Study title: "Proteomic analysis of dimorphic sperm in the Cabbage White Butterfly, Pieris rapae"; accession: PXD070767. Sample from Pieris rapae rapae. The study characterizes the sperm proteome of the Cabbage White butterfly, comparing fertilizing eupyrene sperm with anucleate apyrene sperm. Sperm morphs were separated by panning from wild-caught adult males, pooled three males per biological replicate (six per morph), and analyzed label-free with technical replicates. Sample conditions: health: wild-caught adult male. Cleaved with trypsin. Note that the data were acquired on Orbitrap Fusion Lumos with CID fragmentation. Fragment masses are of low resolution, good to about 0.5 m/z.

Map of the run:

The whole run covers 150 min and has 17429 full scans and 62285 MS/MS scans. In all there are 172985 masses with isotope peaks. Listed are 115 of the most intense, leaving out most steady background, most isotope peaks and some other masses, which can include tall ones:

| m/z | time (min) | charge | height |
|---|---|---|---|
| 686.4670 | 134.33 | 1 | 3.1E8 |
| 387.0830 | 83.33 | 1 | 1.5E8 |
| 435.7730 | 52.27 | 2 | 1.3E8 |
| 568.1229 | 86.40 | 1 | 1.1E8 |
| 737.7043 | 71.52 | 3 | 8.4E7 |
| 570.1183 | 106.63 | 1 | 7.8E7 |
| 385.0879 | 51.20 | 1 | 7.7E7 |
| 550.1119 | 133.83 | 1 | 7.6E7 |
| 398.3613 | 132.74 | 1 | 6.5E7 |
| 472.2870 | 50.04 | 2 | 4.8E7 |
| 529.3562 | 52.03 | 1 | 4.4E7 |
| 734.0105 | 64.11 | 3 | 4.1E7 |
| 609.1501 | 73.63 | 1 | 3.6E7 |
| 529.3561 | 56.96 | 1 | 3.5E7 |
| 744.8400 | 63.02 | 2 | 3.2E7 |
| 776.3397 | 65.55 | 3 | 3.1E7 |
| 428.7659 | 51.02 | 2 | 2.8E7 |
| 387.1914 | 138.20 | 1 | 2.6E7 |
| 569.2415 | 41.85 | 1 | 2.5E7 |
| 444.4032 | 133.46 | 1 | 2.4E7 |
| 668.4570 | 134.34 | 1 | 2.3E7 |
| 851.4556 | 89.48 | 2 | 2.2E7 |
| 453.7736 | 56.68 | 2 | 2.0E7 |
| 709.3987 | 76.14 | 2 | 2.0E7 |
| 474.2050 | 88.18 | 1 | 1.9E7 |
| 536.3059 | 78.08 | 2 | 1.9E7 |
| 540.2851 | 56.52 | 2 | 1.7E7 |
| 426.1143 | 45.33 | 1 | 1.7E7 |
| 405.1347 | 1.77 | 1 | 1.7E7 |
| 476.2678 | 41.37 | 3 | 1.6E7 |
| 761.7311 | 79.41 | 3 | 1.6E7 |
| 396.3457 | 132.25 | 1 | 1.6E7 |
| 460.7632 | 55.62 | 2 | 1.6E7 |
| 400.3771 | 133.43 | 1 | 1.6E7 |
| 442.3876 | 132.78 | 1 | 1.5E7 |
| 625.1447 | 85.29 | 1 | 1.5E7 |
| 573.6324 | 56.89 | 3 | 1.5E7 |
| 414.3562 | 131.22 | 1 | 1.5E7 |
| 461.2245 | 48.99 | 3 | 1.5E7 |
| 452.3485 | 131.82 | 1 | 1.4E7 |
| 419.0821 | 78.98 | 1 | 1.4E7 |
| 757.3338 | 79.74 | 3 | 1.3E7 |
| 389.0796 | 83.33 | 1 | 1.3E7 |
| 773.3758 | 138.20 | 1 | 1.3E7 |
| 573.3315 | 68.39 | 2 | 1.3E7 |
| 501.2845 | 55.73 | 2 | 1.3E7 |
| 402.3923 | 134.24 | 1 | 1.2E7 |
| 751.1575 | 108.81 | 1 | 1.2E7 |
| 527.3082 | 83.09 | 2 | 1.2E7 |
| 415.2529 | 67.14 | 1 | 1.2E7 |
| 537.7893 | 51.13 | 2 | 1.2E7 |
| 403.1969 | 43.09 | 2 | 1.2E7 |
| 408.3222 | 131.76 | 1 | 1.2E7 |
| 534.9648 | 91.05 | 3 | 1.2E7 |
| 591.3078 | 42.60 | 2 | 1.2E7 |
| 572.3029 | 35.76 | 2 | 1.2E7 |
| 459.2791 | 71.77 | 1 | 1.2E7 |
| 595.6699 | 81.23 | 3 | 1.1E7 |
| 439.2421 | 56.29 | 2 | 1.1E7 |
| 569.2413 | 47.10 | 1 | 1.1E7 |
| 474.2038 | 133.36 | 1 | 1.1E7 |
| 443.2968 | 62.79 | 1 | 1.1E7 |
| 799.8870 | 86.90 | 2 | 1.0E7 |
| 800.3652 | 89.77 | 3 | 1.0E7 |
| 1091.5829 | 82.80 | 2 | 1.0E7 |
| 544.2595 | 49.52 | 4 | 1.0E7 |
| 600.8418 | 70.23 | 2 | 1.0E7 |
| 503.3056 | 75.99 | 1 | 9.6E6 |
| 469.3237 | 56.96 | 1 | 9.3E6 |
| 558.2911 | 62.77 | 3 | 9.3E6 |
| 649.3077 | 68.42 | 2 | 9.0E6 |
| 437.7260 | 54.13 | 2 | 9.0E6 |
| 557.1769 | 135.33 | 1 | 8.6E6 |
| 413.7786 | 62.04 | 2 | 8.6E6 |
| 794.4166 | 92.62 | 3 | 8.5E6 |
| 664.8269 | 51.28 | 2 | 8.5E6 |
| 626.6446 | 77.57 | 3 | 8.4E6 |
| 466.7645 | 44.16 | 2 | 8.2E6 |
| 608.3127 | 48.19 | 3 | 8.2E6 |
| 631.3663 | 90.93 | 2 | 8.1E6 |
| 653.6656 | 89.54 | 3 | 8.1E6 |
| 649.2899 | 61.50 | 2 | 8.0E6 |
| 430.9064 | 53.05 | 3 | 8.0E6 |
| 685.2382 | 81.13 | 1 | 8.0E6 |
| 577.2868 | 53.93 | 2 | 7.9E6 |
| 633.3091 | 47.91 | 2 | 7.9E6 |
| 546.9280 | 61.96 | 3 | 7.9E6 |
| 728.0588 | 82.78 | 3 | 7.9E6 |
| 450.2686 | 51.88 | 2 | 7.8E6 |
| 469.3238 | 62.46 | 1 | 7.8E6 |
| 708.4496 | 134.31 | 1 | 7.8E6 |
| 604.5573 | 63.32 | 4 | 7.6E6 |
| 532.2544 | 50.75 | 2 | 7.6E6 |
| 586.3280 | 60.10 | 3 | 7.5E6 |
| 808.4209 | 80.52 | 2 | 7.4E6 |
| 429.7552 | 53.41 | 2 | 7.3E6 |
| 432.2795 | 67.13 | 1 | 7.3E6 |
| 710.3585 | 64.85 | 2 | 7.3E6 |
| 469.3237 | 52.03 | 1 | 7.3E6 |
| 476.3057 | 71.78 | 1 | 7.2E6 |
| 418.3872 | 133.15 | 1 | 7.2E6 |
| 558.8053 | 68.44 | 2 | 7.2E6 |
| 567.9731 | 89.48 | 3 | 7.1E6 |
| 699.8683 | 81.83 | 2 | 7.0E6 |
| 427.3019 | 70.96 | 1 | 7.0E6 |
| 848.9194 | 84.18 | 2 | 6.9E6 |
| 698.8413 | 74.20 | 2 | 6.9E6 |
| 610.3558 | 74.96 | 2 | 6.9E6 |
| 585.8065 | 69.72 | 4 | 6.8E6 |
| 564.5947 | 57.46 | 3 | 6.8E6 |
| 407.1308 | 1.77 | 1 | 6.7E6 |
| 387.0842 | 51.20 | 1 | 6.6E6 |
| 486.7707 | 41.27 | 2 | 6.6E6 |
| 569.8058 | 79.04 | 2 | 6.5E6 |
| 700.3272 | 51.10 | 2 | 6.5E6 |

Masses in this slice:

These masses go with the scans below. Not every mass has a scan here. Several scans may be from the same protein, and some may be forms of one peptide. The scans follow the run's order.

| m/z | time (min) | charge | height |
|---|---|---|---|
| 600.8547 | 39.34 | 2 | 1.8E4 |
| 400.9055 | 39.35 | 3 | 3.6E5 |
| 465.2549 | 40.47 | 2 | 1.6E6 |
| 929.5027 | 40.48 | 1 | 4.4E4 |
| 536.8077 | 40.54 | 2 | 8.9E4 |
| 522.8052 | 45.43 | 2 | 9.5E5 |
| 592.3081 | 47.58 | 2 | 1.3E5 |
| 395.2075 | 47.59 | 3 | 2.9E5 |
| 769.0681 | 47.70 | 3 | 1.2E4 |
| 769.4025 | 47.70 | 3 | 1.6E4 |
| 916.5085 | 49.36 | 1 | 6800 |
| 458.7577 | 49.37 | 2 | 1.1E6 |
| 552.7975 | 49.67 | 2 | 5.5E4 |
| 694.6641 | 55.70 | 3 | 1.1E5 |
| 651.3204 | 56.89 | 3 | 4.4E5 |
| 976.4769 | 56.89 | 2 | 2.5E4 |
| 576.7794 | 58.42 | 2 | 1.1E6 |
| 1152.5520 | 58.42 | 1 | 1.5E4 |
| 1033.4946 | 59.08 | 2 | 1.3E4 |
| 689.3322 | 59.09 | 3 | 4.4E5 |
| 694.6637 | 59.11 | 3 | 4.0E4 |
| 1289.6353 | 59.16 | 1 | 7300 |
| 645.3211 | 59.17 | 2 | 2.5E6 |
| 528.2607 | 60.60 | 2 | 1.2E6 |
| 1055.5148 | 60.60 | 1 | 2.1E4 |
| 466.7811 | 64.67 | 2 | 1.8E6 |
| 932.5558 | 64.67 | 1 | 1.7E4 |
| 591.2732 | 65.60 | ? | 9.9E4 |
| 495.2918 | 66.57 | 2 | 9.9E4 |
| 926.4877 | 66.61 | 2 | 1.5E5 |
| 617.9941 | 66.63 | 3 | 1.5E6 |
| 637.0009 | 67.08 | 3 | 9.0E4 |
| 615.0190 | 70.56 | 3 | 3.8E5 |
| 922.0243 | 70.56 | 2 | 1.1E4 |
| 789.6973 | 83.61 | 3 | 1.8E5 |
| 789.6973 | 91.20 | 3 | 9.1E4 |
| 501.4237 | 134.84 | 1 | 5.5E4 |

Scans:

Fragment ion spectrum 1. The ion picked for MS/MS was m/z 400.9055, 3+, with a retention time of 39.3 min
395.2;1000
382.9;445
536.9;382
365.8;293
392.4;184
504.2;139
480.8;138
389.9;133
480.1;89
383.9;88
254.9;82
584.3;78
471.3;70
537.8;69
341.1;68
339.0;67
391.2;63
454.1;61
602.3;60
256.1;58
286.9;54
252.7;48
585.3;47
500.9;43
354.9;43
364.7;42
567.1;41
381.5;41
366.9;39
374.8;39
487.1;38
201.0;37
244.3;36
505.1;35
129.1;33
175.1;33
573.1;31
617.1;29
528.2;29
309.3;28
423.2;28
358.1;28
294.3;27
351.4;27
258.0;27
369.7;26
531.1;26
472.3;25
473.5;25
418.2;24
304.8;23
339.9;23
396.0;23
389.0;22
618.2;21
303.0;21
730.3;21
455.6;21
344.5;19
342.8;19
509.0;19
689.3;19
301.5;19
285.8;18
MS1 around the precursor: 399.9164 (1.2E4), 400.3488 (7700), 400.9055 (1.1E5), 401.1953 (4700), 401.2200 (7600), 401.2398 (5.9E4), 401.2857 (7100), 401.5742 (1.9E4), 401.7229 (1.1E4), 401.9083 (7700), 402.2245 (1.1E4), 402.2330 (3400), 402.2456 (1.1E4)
Fragment ions:
- 175.1: y1+ +R
- 504.2: y4+ +NSK
- 365.8: y6++ +LL
- 480.1: y8++ +ND
- 536.9: y9++ +L
- 584.3: b5+
- 395.2: precursor-H2O+++
- 505.1: y4+ M+1
Candidate: KLNDLLNSKR
ID confidence: very high, 99%

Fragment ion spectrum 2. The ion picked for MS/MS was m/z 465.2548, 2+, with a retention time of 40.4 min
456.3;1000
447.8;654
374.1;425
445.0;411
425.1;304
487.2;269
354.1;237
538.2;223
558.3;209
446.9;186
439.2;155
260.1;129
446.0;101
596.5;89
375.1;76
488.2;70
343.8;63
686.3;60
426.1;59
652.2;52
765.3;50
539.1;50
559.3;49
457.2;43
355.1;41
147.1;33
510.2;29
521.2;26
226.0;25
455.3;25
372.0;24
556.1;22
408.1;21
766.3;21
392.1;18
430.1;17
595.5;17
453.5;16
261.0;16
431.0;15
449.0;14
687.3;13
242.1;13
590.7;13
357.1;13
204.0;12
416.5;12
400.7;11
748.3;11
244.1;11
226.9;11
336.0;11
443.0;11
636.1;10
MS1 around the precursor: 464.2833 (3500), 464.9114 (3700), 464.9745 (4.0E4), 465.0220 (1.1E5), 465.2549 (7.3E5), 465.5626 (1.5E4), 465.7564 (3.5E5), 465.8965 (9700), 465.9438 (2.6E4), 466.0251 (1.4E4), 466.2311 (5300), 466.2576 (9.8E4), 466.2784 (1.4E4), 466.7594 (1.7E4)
Fragment ions:
- 147.1: y1+ +K
- 260.1: y2+ +L
- 374.1: y3+ +N
- 487.2: y4+ +L
- 558.3: y5+ +A
- 686.3: y6+ +Q
- 343.8: y6++
- 372.0: b3+ +ENQ
- 556.1: b5+ +AL
- 226.0: b2-H2O+
- 354.1: b3-H2O+
- 425.1: b4-H2O+
- 538.2: b5-H2O+
- 652.2: b6-H2O+
- 765.3: b7-H2O+
- 456.3: precursor-H2O++
- 375.1: y3+ M+1
- 488.2: y4+ M+1
- 559.3: y5+ M+1
- 687.3: y6+ M+1
Candidate: ENQALNLK
ID confidence: very high, 99%

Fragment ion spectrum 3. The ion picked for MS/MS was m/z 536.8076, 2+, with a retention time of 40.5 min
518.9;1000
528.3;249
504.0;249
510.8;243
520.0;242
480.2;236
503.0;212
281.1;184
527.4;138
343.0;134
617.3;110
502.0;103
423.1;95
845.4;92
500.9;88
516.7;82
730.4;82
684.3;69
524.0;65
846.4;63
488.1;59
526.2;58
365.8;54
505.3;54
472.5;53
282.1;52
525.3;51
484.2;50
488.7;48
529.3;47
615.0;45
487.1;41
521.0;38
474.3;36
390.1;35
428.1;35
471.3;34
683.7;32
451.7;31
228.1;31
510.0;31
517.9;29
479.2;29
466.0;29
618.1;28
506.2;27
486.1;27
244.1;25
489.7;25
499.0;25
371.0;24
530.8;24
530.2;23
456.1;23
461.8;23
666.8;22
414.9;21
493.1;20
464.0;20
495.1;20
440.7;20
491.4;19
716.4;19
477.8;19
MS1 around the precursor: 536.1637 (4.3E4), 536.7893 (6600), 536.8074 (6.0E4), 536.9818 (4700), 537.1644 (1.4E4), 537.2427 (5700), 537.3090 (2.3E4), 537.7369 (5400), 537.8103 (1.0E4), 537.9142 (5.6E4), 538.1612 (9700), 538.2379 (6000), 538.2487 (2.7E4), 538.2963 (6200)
Fragment ions:
- 390.1: y3+ +SKR
- 617.3: y5+ +LN
- 730.4: y6+ +L
- 845.4: y7+ +D
- 423.1: y7++
- 480.2: y8++ +N
- 228.1: b2+ +LN
- 343.0: b3+ +D
- 456.1: b4+ +L
- 486.1: y4-H2O+
- 428.1: a4+
- 618.1: y5+ M+1
- 846.4: y7+ M+1
Candidate: LNDLLNSKR
ID confidence: high, 85%
Also possible: something else (very low, 15%)

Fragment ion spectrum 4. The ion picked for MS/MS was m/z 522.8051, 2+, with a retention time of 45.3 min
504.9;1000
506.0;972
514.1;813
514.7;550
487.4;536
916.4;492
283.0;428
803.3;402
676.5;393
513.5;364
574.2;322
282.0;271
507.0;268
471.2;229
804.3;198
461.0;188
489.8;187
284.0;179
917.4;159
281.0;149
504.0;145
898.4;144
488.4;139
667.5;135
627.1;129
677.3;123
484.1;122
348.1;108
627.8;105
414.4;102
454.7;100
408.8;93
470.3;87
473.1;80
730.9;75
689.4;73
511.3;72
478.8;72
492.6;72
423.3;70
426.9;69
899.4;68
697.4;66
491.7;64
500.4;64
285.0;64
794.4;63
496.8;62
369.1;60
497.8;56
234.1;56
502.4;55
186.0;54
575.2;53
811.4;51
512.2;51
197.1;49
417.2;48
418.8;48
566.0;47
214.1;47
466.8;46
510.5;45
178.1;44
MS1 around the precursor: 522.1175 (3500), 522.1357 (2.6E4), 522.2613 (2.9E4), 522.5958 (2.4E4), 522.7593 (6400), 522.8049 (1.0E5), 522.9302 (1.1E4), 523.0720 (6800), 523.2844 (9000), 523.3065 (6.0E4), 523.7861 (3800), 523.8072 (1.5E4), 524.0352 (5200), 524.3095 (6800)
Fragment ions:
- 234.1: y2+ +SK
- 348.1: y3+ +N
- 461.0: y4+ +L
- 574.2: y5+ +L
- 689.4: y6+ +D
- 803.3: y7+ +N
- 916.4: y8+ +L
- 471.2: b4+
- 697.4: b6+ +LL
- 811.4: b7+ +N
- 898.4: b8+ +S
- 794.4: b7-NH3+
- 214.1: a2+
- 514.1: precursor-H2O++
- 514.7: precursor-NH3++
- 575.2: y5+ M+1
- 804.3: y7+ M+1
- 917.4: y8+ M+1
Candidate: KLNDLLNSK
ID confidence: very high, 99%

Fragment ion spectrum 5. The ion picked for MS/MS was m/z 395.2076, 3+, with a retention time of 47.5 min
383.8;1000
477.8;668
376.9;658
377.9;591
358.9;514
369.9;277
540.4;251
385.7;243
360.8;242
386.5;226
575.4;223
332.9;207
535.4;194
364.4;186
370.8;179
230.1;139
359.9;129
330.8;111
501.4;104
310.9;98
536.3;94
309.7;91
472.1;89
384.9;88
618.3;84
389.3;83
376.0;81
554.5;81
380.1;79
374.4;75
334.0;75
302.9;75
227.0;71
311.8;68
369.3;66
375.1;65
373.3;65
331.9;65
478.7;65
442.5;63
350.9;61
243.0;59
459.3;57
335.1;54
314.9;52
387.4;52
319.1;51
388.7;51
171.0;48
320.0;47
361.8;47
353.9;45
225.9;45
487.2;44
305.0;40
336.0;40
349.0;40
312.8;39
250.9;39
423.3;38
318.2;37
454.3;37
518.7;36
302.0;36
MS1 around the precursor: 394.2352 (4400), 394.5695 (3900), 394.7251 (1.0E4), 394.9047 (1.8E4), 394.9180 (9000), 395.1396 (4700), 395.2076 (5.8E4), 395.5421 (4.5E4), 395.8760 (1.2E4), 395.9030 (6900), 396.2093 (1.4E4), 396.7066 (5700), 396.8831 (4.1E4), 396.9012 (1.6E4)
Fragment ions:
- 459.3: y4+
- 385.7: y6++ +YF
- 477.8: y8++ +AN
- 535.4: y9++ +D
- 230.1: b2+ +ND
- 389.3: precursor-H2O+++
Candidate: NDANYFALKK
ID confidence: high, 95%

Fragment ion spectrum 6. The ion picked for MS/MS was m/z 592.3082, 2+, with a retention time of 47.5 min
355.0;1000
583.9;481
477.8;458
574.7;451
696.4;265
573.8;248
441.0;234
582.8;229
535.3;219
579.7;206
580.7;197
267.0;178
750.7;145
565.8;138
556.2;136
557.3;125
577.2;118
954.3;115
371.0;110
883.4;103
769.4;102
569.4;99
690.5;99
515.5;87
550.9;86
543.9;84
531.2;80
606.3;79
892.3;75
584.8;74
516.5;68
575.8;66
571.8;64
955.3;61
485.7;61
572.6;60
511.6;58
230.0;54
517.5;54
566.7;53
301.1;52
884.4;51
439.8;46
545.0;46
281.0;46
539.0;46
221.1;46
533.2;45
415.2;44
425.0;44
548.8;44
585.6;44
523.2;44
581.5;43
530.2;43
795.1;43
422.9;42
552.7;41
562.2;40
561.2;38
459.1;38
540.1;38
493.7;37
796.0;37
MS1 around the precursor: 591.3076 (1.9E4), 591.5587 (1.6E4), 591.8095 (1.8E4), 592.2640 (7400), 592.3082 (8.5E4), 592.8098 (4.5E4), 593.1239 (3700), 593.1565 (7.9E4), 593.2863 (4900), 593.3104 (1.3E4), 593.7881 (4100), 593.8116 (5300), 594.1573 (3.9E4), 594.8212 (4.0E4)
Same neutral mass as scan 5, at another charge and at about the same time. The peaks in common include scan 5's b2+, y8++ and y9++.
Fragment ions:
- 606.3: y5+
- 769.4: y6+ +Y
- 883.4: y7+ +N
- 954.3: y8+ +A
- 477.8: y8++
- 535.3: y9++ +D
- 230.0: b2+ +ND
- 301.1: b3+ +A
- 415.2: b4+ +N
- 561.2: b5-NH3+
- 892.3: b8-NH3+
- 884.4: y7+ M+1
- 955.3: y8+ M+1
Candidate: NDANYFALKK
ID confidence: very high, 99%

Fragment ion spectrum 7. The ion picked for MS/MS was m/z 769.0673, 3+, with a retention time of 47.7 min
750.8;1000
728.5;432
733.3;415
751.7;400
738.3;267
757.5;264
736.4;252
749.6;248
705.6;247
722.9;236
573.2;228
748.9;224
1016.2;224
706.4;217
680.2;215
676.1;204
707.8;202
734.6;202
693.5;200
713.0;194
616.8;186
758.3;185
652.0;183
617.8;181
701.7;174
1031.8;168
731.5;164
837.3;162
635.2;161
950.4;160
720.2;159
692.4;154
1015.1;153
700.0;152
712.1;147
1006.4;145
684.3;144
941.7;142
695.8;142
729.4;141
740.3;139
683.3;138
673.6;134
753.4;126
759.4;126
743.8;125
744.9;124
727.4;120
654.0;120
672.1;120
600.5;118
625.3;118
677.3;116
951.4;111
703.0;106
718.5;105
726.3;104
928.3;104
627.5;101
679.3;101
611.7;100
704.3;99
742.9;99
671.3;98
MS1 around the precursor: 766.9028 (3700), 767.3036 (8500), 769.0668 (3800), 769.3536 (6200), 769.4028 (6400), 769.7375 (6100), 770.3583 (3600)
Fragment ions:
- 728.5: y6+
- 1015.1: y17++
- 733.3: b12++
- 729.4: y6+ M+1
Candidate: LYENLEEKNEDSIIDKKPK
ID confidence: low, 45%
Also possible: something else (low, 55%)

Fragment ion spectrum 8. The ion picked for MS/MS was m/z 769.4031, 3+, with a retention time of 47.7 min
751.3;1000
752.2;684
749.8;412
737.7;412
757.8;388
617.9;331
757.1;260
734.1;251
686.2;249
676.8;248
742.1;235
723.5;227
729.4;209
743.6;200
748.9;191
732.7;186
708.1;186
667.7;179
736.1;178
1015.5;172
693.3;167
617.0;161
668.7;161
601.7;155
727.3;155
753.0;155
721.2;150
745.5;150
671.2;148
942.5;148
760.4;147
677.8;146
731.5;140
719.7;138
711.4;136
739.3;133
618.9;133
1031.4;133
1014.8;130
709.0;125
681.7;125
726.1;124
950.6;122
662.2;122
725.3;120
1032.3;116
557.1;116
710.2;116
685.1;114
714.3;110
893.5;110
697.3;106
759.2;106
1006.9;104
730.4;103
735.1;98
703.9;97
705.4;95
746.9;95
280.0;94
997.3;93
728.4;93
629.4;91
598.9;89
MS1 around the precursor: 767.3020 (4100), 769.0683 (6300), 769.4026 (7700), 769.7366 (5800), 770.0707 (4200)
Fragment ions:
- 708.1: y12++
- 893.5: y15++ +LEE
- 950.6: y16++ +N
- 1031.4: b17++
Candidate: LYENLEEKNEDSIIDKKPK isolated at M+1
ID confidence: moderate, 65%
Also possible: something else (very low, 35%)

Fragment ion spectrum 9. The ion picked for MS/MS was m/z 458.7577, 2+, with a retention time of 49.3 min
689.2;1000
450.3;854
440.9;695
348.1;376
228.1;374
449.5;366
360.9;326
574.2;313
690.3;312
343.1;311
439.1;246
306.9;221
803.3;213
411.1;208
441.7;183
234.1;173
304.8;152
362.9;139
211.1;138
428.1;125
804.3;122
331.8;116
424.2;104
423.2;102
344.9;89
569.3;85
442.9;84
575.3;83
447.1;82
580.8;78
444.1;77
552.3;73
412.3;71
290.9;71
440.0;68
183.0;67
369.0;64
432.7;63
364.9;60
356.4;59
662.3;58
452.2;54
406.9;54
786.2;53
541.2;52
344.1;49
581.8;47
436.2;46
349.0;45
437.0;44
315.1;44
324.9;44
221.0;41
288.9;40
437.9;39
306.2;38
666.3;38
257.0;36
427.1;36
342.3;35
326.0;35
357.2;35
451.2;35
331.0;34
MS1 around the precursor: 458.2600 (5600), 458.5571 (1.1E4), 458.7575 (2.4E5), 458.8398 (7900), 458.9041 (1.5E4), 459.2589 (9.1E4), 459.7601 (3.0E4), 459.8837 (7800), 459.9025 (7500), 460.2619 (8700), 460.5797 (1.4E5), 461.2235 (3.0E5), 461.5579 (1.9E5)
Relative to scan 4, this peptide measures about 128.09 Da lighter. Shared peaks include scan 4's y2+, y3+, y5+, y6+ and y7+. Shifted by that mass: that scan's b4+ to 343.1 (b3+ here), b6+ to 569.3 (b5+ here).
Fragment ions:
- 234.1: y2+ +SK
- 348.1: y3+ +N
- 574.2: y5+ +LL
- 689.2: y6+ +D
- 803.3: y7+ +N
- 228.1: b2+ +LN
- 343.1: b3+ +D
- 569.3: b5+ +LL
- 211.1: b2-NH3+
- 439.1: b4-NH3+
- 552.3: b5-NH3+
- 666.3: b6-NH3+
- 315.1: a3+
- 428.1: a4+
- 541.2: a5+
- 449.5: precursor-H2O++
- 440.0: b4-NH3+ M+1
- 575.3: y5+ M+1
- 690.3: y6+ M+1
- 804.3: y7+ M+1
Candidate: LNDLLNSK
ID confidence: very high, 99%

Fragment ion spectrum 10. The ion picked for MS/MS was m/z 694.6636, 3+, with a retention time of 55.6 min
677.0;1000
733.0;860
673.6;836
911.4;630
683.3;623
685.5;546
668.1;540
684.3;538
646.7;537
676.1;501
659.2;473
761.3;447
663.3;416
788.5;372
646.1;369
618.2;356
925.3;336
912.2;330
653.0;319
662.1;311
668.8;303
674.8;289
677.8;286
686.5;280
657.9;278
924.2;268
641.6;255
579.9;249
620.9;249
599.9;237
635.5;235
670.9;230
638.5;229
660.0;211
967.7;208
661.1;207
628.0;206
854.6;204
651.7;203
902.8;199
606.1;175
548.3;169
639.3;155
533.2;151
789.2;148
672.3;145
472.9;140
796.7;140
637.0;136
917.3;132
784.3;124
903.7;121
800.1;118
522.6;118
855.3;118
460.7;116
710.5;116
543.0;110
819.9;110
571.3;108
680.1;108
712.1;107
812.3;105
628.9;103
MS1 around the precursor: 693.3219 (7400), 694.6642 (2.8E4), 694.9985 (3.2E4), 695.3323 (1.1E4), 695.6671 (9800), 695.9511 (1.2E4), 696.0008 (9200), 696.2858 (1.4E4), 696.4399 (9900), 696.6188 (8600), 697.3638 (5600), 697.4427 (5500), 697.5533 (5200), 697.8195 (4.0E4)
Fragment ions:
- 533.2: y5+
- 646.1: y6+ +L
- 761.3: y7+ +D
- 733.0: y13++
- 796.7: y14++ +Q
- 854.6: y15++ +D
- 911.4: y16++ +N
- 618.2: b5+
- 522.6: b9++
- 579.9: b10++ +N
- 784.3: b7-H2O+
Candidate: M(+15.99)LNDQPSKNNYDLSDIAK
ID confidence: very high, 99%

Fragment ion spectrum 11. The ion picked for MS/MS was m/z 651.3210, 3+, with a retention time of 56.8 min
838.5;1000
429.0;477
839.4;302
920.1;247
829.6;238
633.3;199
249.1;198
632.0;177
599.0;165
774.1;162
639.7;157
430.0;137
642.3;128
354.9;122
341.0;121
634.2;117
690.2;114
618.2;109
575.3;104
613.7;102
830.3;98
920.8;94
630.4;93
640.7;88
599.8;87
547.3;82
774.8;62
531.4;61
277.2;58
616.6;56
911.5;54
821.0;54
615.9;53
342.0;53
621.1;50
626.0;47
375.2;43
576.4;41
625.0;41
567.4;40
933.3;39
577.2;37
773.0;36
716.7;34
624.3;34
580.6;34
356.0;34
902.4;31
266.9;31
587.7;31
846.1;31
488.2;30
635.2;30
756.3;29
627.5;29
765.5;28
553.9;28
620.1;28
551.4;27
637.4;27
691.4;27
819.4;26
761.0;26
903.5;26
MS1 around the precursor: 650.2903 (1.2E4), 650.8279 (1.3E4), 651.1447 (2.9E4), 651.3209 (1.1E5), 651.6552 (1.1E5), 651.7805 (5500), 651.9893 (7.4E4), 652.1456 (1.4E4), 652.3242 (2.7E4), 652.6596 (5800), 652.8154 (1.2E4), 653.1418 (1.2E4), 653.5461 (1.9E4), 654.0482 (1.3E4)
Fragment ions:
- 375.2: y3+ +IDK
- 488.2: y4+ +I
- 575.3: y5+ +S
- 690.2: y6+ +D
- 819.4: y7+ +E
- 933.3: y8+ +N
- 531.4: y9++ +K
- 774.1: y13++
- 838.5: y14++ +E
- 920.1: y15++ +Y
- 613.7: y15+++
- 277.2: b2+ +LY
- 633.3: b5+ +ENL
- 567.4: b9++
- 632.0: b10++ +E
- 249.1: a2+
- 576.4: y5+ M+1
- 691.4: y6+ M+1
Candidate: LYENLEEKNEDSIIDK
ID confidence: very high, 99%

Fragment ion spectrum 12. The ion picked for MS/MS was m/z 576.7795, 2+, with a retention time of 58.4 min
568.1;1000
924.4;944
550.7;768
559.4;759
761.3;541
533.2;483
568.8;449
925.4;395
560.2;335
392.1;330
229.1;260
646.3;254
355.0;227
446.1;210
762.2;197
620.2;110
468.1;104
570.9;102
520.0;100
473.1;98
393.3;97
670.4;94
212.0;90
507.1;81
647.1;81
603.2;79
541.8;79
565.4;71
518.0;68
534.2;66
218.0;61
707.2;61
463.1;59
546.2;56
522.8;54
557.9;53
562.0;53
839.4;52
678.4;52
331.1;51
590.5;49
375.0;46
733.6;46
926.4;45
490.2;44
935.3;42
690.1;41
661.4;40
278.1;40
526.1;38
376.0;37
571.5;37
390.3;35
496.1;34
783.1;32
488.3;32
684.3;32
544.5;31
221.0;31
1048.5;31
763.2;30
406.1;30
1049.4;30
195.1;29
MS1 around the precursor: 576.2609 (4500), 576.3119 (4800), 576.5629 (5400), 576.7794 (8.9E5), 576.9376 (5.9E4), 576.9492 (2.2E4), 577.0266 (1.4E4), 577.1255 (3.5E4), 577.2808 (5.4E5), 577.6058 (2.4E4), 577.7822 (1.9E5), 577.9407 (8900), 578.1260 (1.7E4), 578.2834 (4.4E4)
Against scan 10, this peptide measures about 929.42 Da lighter. Recurring here: that scan's y5+, y6+ and y7+.
Fragment ions:
- 218.0: y2+ +AK
- 331.1: y3+ +I
- 446.1: y4+ +D
- 533.2: y5+ +S
- 646.3: y6+ +L
- 761.3: y7+ +D
- 924.4: y8+ +Y
- 520.0: y9++ +N
- 229.1: b2+ +NN
- 392.1: b3+ +Y
- 507.1: b4+ +D
- 620.2: b5+ +L
- 707.2: b6+ +S
- 935.3: b8+ +DI
- 212.0: b2-NH3+
- 375.0: b3-NH3+
- 490.2: b4-NH3+
- 603.2: b5-NH3+
- 690.1: b6-NH3+
- 568.1: precursor-H2O++
- 393.3: b3+ M+1
- 534.2: y5+ M+1
- 647.1: y6+ M+1
- 762.2: y7+ M+1
- 925.4: y8+ M+1
Candidate: NNYDLSDIAK
ID confidence: very high, 99%

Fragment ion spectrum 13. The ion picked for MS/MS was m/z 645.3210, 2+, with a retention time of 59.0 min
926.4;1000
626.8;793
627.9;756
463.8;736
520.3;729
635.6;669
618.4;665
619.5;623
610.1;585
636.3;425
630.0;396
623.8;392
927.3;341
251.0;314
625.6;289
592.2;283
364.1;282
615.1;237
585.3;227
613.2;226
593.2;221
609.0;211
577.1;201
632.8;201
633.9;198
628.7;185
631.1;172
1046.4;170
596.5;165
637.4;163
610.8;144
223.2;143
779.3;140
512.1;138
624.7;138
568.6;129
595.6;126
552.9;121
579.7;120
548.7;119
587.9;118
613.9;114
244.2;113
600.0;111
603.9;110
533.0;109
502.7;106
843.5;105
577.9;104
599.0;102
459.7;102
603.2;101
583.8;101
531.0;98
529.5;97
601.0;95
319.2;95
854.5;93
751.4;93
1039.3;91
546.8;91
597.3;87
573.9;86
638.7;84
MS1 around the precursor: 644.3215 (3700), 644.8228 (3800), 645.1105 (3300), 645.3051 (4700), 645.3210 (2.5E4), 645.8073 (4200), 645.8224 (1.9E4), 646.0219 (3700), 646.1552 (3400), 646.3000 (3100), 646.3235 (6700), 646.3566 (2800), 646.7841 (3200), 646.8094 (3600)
Fragment ions:
- 244.2: y2+ +PK
- 585.3: y5+ +NNL
- 926.4: y8+ +PDE
- 463.8: y8++
- 520.3: y9++ +L
- 251.0: b2+ +SY
- 364.1: b3+ +L
- 1046.4: b9+
- 223.2: a2+
- 927.3: y8+ M+1
Candidate: SYLPDENNLPK
ID confidence: high, 90%

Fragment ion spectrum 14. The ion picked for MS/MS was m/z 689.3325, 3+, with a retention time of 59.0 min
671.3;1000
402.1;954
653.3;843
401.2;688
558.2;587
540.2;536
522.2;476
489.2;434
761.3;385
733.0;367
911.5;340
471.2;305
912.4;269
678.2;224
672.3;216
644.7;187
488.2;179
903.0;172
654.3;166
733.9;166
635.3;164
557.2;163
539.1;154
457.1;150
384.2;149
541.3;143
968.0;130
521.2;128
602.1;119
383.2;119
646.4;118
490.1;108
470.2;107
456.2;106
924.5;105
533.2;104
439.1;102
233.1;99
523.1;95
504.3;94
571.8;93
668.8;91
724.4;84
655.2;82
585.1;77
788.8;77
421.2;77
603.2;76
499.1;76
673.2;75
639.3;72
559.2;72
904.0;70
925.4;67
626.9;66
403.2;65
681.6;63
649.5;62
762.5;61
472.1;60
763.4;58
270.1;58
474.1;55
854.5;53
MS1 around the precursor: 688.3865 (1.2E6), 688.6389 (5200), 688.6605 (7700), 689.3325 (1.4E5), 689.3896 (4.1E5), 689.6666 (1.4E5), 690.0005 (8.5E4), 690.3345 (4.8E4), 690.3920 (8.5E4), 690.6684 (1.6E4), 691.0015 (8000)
Compared with scan 10, the neutral mass is about 15.99 Da lighter. Recurring here: that scan's y5+, y6+, y7+, y13++, y15++ and y16++. Moved by the same mass, divided by the ion's charge: that scan's b5+ to 602.1, b10++ to 571.8.
Fragment ions:
- 533.2: y5+
- 646.4: y6+ +L
- 761.3: y7+ +D
- 924.5: y8+ +Y
- 733.0: y13++
- 489.2: y13+++
- 854.5: y15++ +DQ
- 911.5: y16++ +N
- 968.0: y17++ +L
- 474.1: b4+
- 602.1: b5+ +Q
- 571.8: b10++
- 653.3: b11++ +Y
- 456.2: b4-H2O+
- 585.1: b5-NH3+
- 762.5: y7+ M+1
- 925.4: y8+ M+1
Candidate: MLNDQPSKNNYDLSDIAK
ID confidence: very high, 99%

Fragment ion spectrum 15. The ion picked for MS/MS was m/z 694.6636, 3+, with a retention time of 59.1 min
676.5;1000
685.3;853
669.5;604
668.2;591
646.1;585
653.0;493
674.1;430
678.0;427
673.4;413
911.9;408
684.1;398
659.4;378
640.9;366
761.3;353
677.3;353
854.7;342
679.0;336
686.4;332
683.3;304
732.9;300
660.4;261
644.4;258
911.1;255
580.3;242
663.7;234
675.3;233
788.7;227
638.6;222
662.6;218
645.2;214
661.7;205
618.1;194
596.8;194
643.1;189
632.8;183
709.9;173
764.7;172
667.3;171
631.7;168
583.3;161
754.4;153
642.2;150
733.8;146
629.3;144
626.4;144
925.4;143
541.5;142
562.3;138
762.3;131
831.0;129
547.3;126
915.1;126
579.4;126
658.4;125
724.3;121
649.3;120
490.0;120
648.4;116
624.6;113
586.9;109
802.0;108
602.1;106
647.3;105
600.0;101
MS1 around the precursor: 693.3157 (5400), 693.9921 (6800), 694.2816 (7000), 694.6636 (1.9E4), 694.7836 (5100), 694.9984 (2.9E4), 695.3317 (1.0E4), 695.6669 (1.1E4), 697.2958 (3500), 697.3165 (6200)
The same precursor as scan 10, but 3 min later. Shared peaks include scan 10's b5+, y7+, y13++ and y15++.
Fragment ions:
- 761.3: y7+
- 640.9: y11++
- 732.9: y13++ +PS
- 854.7: y15++ +DQ
- 911.9: y16++ +N
- 618.1: b5+
- 646.1: y6+ or y17+++
- 762.3: y7+ M+1
Candidate: M(+15.99)LNDQPSKNNYDLSDIAK
ID confidence: very high, 99%

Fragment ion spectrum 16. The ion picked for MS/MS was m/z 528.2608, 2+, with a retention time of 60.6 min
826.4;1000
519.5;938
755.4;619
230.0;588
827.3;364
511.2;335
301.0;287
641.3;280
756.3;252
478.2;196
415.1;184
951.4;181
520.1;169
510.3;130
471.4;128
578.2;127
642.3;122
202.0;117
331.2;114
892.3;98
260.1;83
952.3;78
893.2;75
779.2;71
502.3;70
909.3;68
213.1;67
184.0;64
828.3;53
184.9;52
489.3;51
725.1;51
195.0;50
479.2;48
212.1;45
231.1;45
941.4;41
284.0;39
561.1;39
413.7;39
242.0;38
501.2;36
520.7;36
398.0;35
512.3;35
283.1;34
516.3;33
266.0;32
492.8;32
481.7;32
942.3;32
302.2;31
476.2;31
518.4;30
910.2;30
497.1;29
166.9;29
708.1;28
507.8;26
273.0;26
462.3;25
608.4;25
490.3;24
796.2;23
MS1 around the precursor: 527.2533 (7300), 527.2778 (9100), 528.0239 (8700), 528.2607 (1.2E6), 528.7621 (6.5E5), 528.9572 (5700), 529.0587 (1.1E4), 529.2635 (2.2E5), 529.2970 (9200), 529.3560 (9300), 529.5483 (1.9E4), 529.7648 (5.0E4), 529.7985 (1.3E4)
Against scan 5, the neutral mass is about 128.09 Da lighter. Shared peaks include that scan's b2+. Moved by the same mass, divided by the ion's charge: that scan's y4+ to 331.2 (y3+ here), y8++ to 413.7 (y7++ here), y9++ to 471.4 (y8++ here).
Fragment ions:
- 260.1: y2+ +LK
- 331.2: y3+ +A
- 478.2: y4+ +F
- 641.3: y5+ +Y
- 755.4: y6+ +N
- 826.4: y7+ +A
- 413.7: y7++
- 941.4: y8+ +D
- 471.4: y8++
- 230.0: b2+ +ND
- 301.0: b3+ +A
- 415.1: b4+ +N
- 578.2: b5+ +Y
- 796.2: b7+ +FA
- 909.3: b8+ +L
- 212.1: b2-H2O+
- 213.1: b2-NH3+
- 283.1: b3-H2O+
- 284.0: b3-NH3+
- 398.0: b4-NH3+
- 561.1: b5-NH3+
- 708.1: b6-NH3+
- 779.2: b7-NH3+
- 892.3: b8-NH3+
- 202.0: a2+
- 273.0: a3+
- 519.5: precursor-H2O++
- 520.1: precursor-NH3++
- 479.2: y4+ M+1
- 642.3: y5+ M+1
- 756.3: y6+ M+1
- 827.3: y7+ M+1
- 910.2: b8+ M+1
Candidate: NDANYFALK
ID confidence: very high, 99%

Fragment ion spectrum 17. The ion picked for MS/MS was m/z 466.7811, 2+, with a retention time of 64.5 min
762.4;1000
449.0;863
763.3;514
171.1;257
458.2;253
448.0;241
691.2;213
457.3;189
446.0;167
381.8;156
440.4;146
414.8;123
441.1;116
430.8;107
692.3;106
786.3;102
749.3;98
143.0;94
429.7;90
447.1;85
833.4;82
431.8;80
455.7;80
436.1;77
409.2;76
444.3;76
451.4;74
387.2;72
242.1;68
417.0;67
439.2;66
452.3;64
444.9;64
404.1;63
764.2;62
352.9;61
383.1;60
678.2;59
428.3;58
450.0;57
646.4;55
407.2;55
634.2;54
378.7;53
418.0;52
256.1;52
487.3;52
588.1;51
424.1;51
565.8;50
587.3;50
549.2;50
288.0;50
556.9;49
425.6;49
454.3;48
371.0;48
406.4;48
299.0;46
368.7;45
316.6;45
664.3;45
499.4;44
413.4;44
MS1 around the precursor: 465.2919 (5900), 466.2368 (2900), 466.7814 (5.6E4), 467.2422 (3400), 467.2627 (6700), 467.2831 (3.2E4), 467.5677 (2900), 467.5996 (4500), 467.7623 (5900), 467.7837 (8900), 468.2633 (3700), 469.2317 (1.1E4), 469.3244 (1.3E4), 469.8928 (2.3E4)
Fragment ions:
- 487.3: y4+
- 634.2: y5+ +F
- 691.2: y6+ +G
- 762.4: y7+ +A
- 381.8: y7++
- 833.4: y8+ +A
- 171.1: b2+ +VA
- 299.0: b4+ +AG
- 446.0: b5+ +F
- 786.3: b8+ +NLI
- 143.0: a2+
- 692.3: y6+ M+1
- 763.3: y7+ M+1
Candidate: VAAGFNLIK
ID confidence: very high, 99%

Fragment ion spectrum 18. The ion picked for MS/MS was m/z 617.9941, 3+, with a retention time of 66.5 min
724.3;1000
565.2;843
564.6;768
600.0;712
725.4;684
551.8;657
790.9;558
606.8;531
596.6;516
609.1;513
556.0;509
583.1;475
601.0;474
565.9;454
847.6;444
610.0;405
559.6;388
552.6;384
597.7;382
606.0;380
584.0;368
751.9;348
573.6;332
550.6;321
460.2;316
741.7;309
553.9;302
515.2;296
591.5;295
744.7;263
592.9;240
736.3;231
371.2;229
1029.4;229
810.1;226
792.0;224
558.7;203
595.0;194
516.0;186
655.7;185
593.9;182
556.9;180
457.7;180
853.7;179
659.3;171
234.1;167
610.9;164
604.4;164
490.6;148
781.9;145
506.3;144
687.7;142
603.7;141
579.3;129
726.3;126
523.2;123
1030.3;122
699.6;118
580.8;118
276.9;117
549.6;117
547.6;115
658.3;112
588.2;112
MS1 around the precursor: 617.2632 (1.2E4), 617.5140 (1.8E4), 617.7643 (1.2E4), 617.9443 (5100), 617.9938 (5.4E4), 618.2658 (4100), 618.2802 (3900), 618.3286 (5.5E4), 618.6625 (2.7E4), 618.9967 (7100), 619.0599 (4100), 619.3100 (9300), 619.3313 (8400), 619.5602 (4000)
Fragment ions:
- 234.1: y2+ +SK
- 460.2: y4+ +LL
- 724.3: y6+ +TY
- 556.0: y10++
- 741.7: y13++ +KNE
- 790.9: y14++ +V
- 847.6: y15++ +I
- 371.2: b4+
- 457.7: b9++
- 1029.4: b10+ +D
- 515.2: b10++
- 565.2: b11++ +V
- 810.1: b15++
- 853.7: b16++ +S
- 506.3: b10-H2O++
- 1030.3: b10+ M+1
Candidate: ASIVKNEGDDVTYLLSK
ID confidence: very high, 99%

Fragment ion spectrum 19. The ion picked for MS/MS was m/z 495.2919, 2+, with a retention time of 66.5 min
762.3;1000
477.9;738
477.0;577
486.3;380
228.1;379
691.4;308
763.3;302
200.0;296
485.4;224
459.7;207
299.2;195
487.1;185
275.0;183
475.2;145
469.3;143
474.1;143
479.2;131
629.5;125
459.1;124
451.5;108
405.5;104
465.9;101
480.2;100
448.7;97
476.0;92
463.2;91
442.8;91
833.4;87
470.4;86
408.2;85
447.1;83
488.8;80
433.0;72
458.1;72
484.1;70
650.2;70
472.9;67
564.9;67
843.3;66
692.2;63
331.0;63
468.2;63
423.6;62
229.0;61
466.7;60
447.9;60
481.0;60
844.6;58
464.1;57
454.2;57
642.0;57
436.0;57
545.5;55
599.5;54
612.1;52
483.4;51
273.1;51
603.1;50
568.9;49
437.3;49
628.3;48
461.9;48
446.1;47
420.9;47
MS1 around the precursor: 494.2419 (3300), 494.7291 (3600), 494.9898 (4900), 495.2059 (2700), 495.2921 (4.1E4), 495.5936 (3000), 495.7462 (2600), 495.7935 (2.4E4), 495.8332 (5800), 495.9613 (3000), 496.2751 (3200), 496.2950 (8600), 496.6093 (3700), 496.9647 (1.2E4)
Relative to scan 17, this peptide measures about 57.02 Da heavier. Recurring here: that scan's y6+, y7+ and y8+. Shifted by that mass: scan 17's b2+ to 228.1.
Fragment ions:
- 691.4: y6+
- 762.3: y7+ +A
- 833.4: y8+ +A
- 228.1: b2+ +(+57.02)-VA
- 299.2: b3+ +A
- 200.0: a2+
- 486.3: precursor-H2O++
- 692.2: y6+ M+1
- 763.3: y7+ M+1
Candidate: (+57.02)-VAAGFNLIK
ID confidence: low, 60%
Also possible: something else (low, 40%)

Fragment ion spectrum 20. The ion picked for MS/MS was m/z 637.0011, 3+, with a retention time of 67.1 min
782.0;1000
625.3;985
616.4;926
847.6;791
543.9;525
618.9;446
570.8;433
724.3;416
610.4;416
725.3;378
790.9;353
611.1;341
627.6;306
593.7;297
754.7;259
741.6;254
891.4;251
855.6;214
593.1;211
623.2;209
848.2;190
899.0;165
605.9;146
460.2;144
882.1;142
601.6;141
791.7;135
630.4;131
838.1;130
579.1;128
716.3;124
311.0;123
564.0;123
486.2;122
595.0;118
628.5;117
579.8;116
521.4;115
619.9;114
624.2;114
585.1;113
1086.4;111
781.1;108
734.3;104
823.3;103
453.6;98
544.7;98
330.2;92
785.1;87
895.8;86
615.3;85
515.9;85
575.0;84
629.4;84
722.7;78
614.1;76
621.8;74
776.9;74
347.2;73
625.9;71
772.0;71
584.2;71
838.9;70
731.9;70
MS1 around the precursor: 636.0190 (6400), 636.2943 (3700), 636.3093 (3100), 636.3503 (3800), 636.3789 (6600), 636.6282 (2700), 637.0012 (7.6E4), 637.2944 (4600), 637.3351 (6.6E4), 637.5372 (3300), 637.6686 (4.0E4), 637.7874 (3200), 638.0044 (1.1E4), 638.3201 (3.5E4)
Against scan 18, the neutral mass is about 57.02 Da heavier. Shared peaks include that scan's y4+, y6+, y13++, y14++ and y15++. Shifted by that mass, divided by the ion's charge: scan 18's b9++ to 486.2, b10+ to 1086.4, b10++ to 543.9.
Fragment ions:
- 347.2: y3+ +LSK
- 460.2: y4+ +L
- 623.2: y5+ +Y
- 724.3: y6+ +T
- 823.3: y7+ +V
- 741.6: y13++
- 790.9: y14++ +V
- 847.6: y15++ +I
- 486.2: b9++
- 1086.4: b10+ +D
- 543.9: b10++
- 593.1: b11++ +V
- 782.0: b14++ +TYL
- 311.0: b3-H2O+
- 584.2: b11-H2O++
- 716.3: b13-H2O++
- 882.1: b16++ or y16-H2O++
- 624.2: y5+ M+1
Candidate: (+57.02)-ASIVKNEGDDVTYLLSK
ID confidence: moderate, 80%
Also possible: something else (very low, 20%)

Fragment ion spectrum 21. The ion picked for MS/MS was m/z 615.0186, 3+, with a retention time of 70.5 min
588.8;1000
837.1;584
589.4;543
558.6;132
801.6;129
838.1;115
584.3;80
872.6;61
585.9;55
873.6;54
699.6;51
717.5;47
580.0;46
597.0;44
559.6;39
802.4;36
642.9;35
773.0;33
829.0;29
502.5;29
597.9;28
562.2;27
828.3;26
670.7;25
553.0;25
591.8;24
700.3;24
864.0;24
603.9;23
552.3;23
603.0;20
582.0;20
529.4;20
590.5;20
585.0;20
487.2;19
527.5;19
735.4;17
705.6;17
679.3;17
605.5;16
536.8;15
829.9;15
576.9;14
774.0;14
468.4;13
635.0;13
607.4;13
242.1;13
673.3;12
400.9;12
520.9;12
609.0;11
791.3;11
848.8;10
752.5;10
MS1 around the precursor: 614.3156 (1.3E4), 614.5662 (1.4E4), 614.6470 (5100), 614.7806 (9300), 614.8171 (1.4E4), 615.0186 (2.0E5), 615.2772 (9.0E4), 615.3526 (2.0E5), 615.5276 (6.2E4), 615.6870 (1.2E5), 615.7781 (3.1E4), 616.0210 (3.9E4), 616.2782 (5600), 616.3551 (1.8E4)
Fragment ions:
- 529.4: y9++
- 585.9: y10++ +I
- 699.6: y12++ +NL
- 773.0: y13++ +F
- 801.6: y14++ +G
- 837.1: y15++ +A
- 872.6: y16++ +A
- 558.6: y15+++ or y5+
Candidate: VAAGFNLIKENQALNLK
ID confidence: very high, 99%

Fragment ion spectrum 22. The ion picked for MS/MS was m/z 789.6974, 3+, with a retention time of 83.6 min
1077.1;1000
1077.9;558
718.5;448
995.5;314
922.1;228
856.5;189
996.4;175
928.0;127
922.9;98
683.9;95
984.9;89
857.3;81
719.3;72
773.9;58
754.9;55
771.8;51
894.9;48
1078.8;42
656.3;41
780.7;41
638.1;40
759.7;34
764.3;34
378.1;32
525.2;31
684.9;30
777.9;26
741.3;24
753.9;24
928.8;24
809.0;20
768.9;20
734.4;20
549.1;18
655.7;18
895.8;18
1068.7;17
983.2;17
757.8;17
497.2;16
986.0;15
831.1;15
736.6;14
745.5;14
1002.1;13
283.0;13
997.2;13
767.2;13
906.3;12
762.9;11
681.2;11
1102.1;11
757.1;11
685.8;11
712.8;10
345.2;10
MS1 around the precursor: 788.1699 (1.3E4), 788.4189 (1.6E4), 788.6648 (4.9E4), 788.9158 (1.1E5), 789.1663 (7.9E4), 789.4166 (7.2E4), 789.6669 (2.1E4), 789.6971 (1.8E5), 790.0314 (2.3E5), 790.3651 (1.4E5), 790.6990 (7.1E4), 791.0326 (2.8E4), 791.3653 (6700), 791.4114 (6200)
Fragment ions:
- 741.3: y14++
- 856.5: y16++ +DD
- 922.1: y17++ +M
- 995.5: y18++ +F
- 1077.1: y19++ +Y
- 718.5: y19+++
- 378.1: b3+ +TIY
- 525.2: b4+ +F
- 656.3: b5+ +M
- 809.0: b14-H2O++
- 683.9: y13++ or b12-H2O++
Candidate: TIYFMDDDGPDNHIADIISSK
ID confidence: very high, 99%

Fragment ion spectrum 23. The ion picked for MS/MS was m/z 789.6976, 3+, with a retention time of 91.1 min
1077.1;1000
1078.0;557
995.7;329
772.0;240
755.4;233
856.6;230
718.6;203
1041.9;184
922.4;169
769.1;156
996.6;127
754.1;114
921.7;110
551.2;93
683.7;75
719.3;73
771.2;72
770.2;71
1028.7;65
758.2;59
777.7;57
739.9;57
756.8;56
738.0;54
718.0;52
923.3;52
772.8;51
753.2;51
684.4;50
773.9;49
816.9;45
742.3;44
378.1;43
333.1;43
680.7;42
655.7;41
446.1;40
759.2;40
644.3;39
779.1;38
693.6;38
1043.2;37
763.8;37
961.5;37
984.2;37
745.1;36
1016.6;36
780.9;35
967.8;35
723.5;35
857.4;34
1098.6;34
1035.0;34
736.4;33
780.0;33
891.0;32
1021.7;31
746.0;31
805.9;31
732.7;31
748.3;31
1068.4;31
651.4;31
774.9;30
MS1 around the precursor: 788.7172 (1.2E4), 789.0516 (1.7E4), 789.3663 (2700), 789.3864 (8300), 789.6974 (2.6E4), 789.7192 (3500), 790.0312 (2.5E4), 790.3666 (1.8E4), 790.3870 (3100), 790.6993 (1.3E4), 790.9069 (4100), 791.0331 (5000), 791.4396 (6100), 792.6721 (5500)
The same precursor as scan 22, but 7 min later. Recurring here: that scan's b3+, y16++, y17++, y18++, y19++ and y19+++.
Fragment ions:
- 856.6: y16++
- 922.4: y17++ +M
- 995.7: y18++ +F
- 1077.1: y19++ +Y
- 718.6: y19+++
- 378.1: b3+ +TIY
- 771.2: b6+ +FMD
Candidate: TIYFMDDDGPDNHIADIISSK
ID confidence: high, 90%

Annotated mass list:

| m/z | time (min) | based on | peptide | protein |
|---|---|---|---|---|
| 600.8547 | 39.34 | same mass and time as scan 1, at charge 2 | KLNDLLNSKR | Uncharacterized protein (A0A220K8I3) |
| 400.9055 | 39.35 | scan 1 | KLNDLLNSKR | Uncharacterized protein (A0A220K8I3) |
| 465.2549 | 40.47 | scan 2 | ENQALNLK | Uncharacterized protein (A0A220K8I3) |
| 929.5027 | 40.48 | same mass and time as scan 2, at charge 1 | ENQALNLK | Uncharacterized protein (A0A220K8I3) |
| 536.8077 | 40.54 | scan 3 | LNDLLNSKR | Uncharacterized protein (A0A220K8I3) |
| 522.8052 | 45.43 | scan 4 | KLNDLLNSK | Uncharacterized protein (A0A220K8I3) |
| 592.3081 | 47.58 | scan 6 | NDANYFALKK | Uncharacterized protein (A0A220K8I3) |
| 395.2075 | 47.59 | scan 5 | NDANYFALKK | Uncharacterized protein (A0A220K8I3) |
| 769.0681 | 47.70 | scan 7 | LYENLEEKNEDSIIDKKPK (only a guess) | Uncharacterized protein (A0A220K8I3), if the peptide is right |
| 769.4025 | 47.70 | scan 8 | LYENLEEKNEDSIIDKKPK isolated at M+1 (uncertain) | Uncharacterized protein (A0A220K8I3), if the peptide is right |
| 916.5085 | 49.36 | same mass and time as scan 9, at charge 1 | LNDLLNSK | Uncharacterized protein (A0A220K8I3) |
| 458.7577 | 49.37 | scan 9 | LNDLLNSK | Uncharacterized protein (A0A220K8I3) |
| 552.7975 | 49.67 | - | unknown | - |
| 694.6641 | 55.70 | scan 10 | M(+15.99)LNDQPSKNNYDLSDIAK | Uncharacterized protein (A0A220K8I3) |
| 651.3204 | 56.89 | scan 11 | LYENLEEKNEDSIIDK | Uncharacterized protein (A0A220K8I3) |
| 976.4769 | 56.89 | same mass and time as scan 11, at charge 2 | LYENLEEKNEDSIIDK | Uncharacterized protein (A0A220K8I3) |
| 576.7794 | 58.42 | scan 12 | NNYDLSDIAK | Uncharacterized protein (A0A220K8I3) |
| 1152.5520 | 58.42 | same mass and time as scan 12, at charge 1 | NNYDLSDIAK | Uncharacterized protein (A0A220K8I3) |
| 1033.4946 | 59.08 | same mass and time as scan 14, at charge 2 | MLNDQPSKNNYDLSDIAK | Uncharacterized protein (A0A220K8I3) |
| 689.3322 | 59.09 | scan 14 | MLNDQPSKNNYDLSDIAK | Uncharacterized protein (A0A220K8I3) |
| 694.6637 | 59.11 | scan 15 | M(+15.99)LNDQPSKNNYDLSDIAK | Uncharacterized protein (A0A220K8I3) |
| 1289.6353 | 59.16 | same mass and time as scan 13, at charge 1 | SYLPDENNLPK | Uncharacterized protein (A0A220K8I3) |
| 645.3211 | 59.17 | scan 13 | SYLPDENNLPK | Uncharacterized protein (A0A220K8I3) |
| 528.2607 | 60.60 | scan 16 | NDANYFALK | Uncharacterized protein (A0A220K8I3) |
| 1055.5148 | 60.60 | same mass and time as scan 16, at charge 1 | NDANYFALK | Uncharacterized protein (A0A220K8I3) |
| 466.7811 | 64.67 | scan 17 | VAAGFNLIK | Uncharacterized protein (A0A220K8I3) |
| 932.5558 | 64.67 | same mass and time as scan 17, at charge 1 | VAAGFNLIK | Uncharacterized protein (A0A220K8I3) |
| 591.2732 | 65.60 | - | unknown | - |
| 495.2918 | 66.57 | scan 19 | (+57.02)-VAAGFNLIK (uncertain) | Uncharacterized protein (A0A220K8I3), if the peptide is right |
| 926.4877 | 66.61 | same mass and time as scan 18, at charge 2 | ASIVKNEGDDVTYLLSK | Uncharacterized protein (A0A220K8I3) |
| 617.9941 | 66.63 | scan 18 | ASIVKNEGDDVTYLLSK | Uncharacterized protein (A0A220K8I3) |
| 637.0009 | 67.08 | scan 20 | (+57.02)-ASIVKNEGDDVTYLLSK (uncertain) | Uncharacterized protein (A0A220K8I3), if the peptide is right |
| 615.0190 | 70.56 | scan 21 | VAAGFNLIKENQALNLK | Uncharacterized protein (A0A220K8I3) |
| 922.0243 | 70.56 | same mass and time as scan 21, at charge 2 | VAAGFNLIKENQALNLK | Uncharacterized protein (A0A220K8I3) |
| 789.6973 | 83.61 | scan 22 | TIYFMDDDGPDNHIADIISSK | Uncharacterized protein (A0A220K8I3) |
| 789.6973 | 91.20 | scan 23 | TIYFMDDDGPDNHIADIISSK | Uncharacterized protein (A0A220K8I3) |
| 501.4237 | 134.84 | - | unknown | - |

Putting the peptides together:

- Scans 1, 2, 3, 4, 5, 6, 9, 10, 11, 12, 13, 14, 15, 16, 17, 18, 21, 22 and 23: 15 peptides of Uncharacterized protein (A0A220K8I3, Pieris rapae). These scans cover residues 43-91, 100-134, 143-158 and 179-197 of its 381 residues. Scans 7, 8, 19 and 20 may belong here too.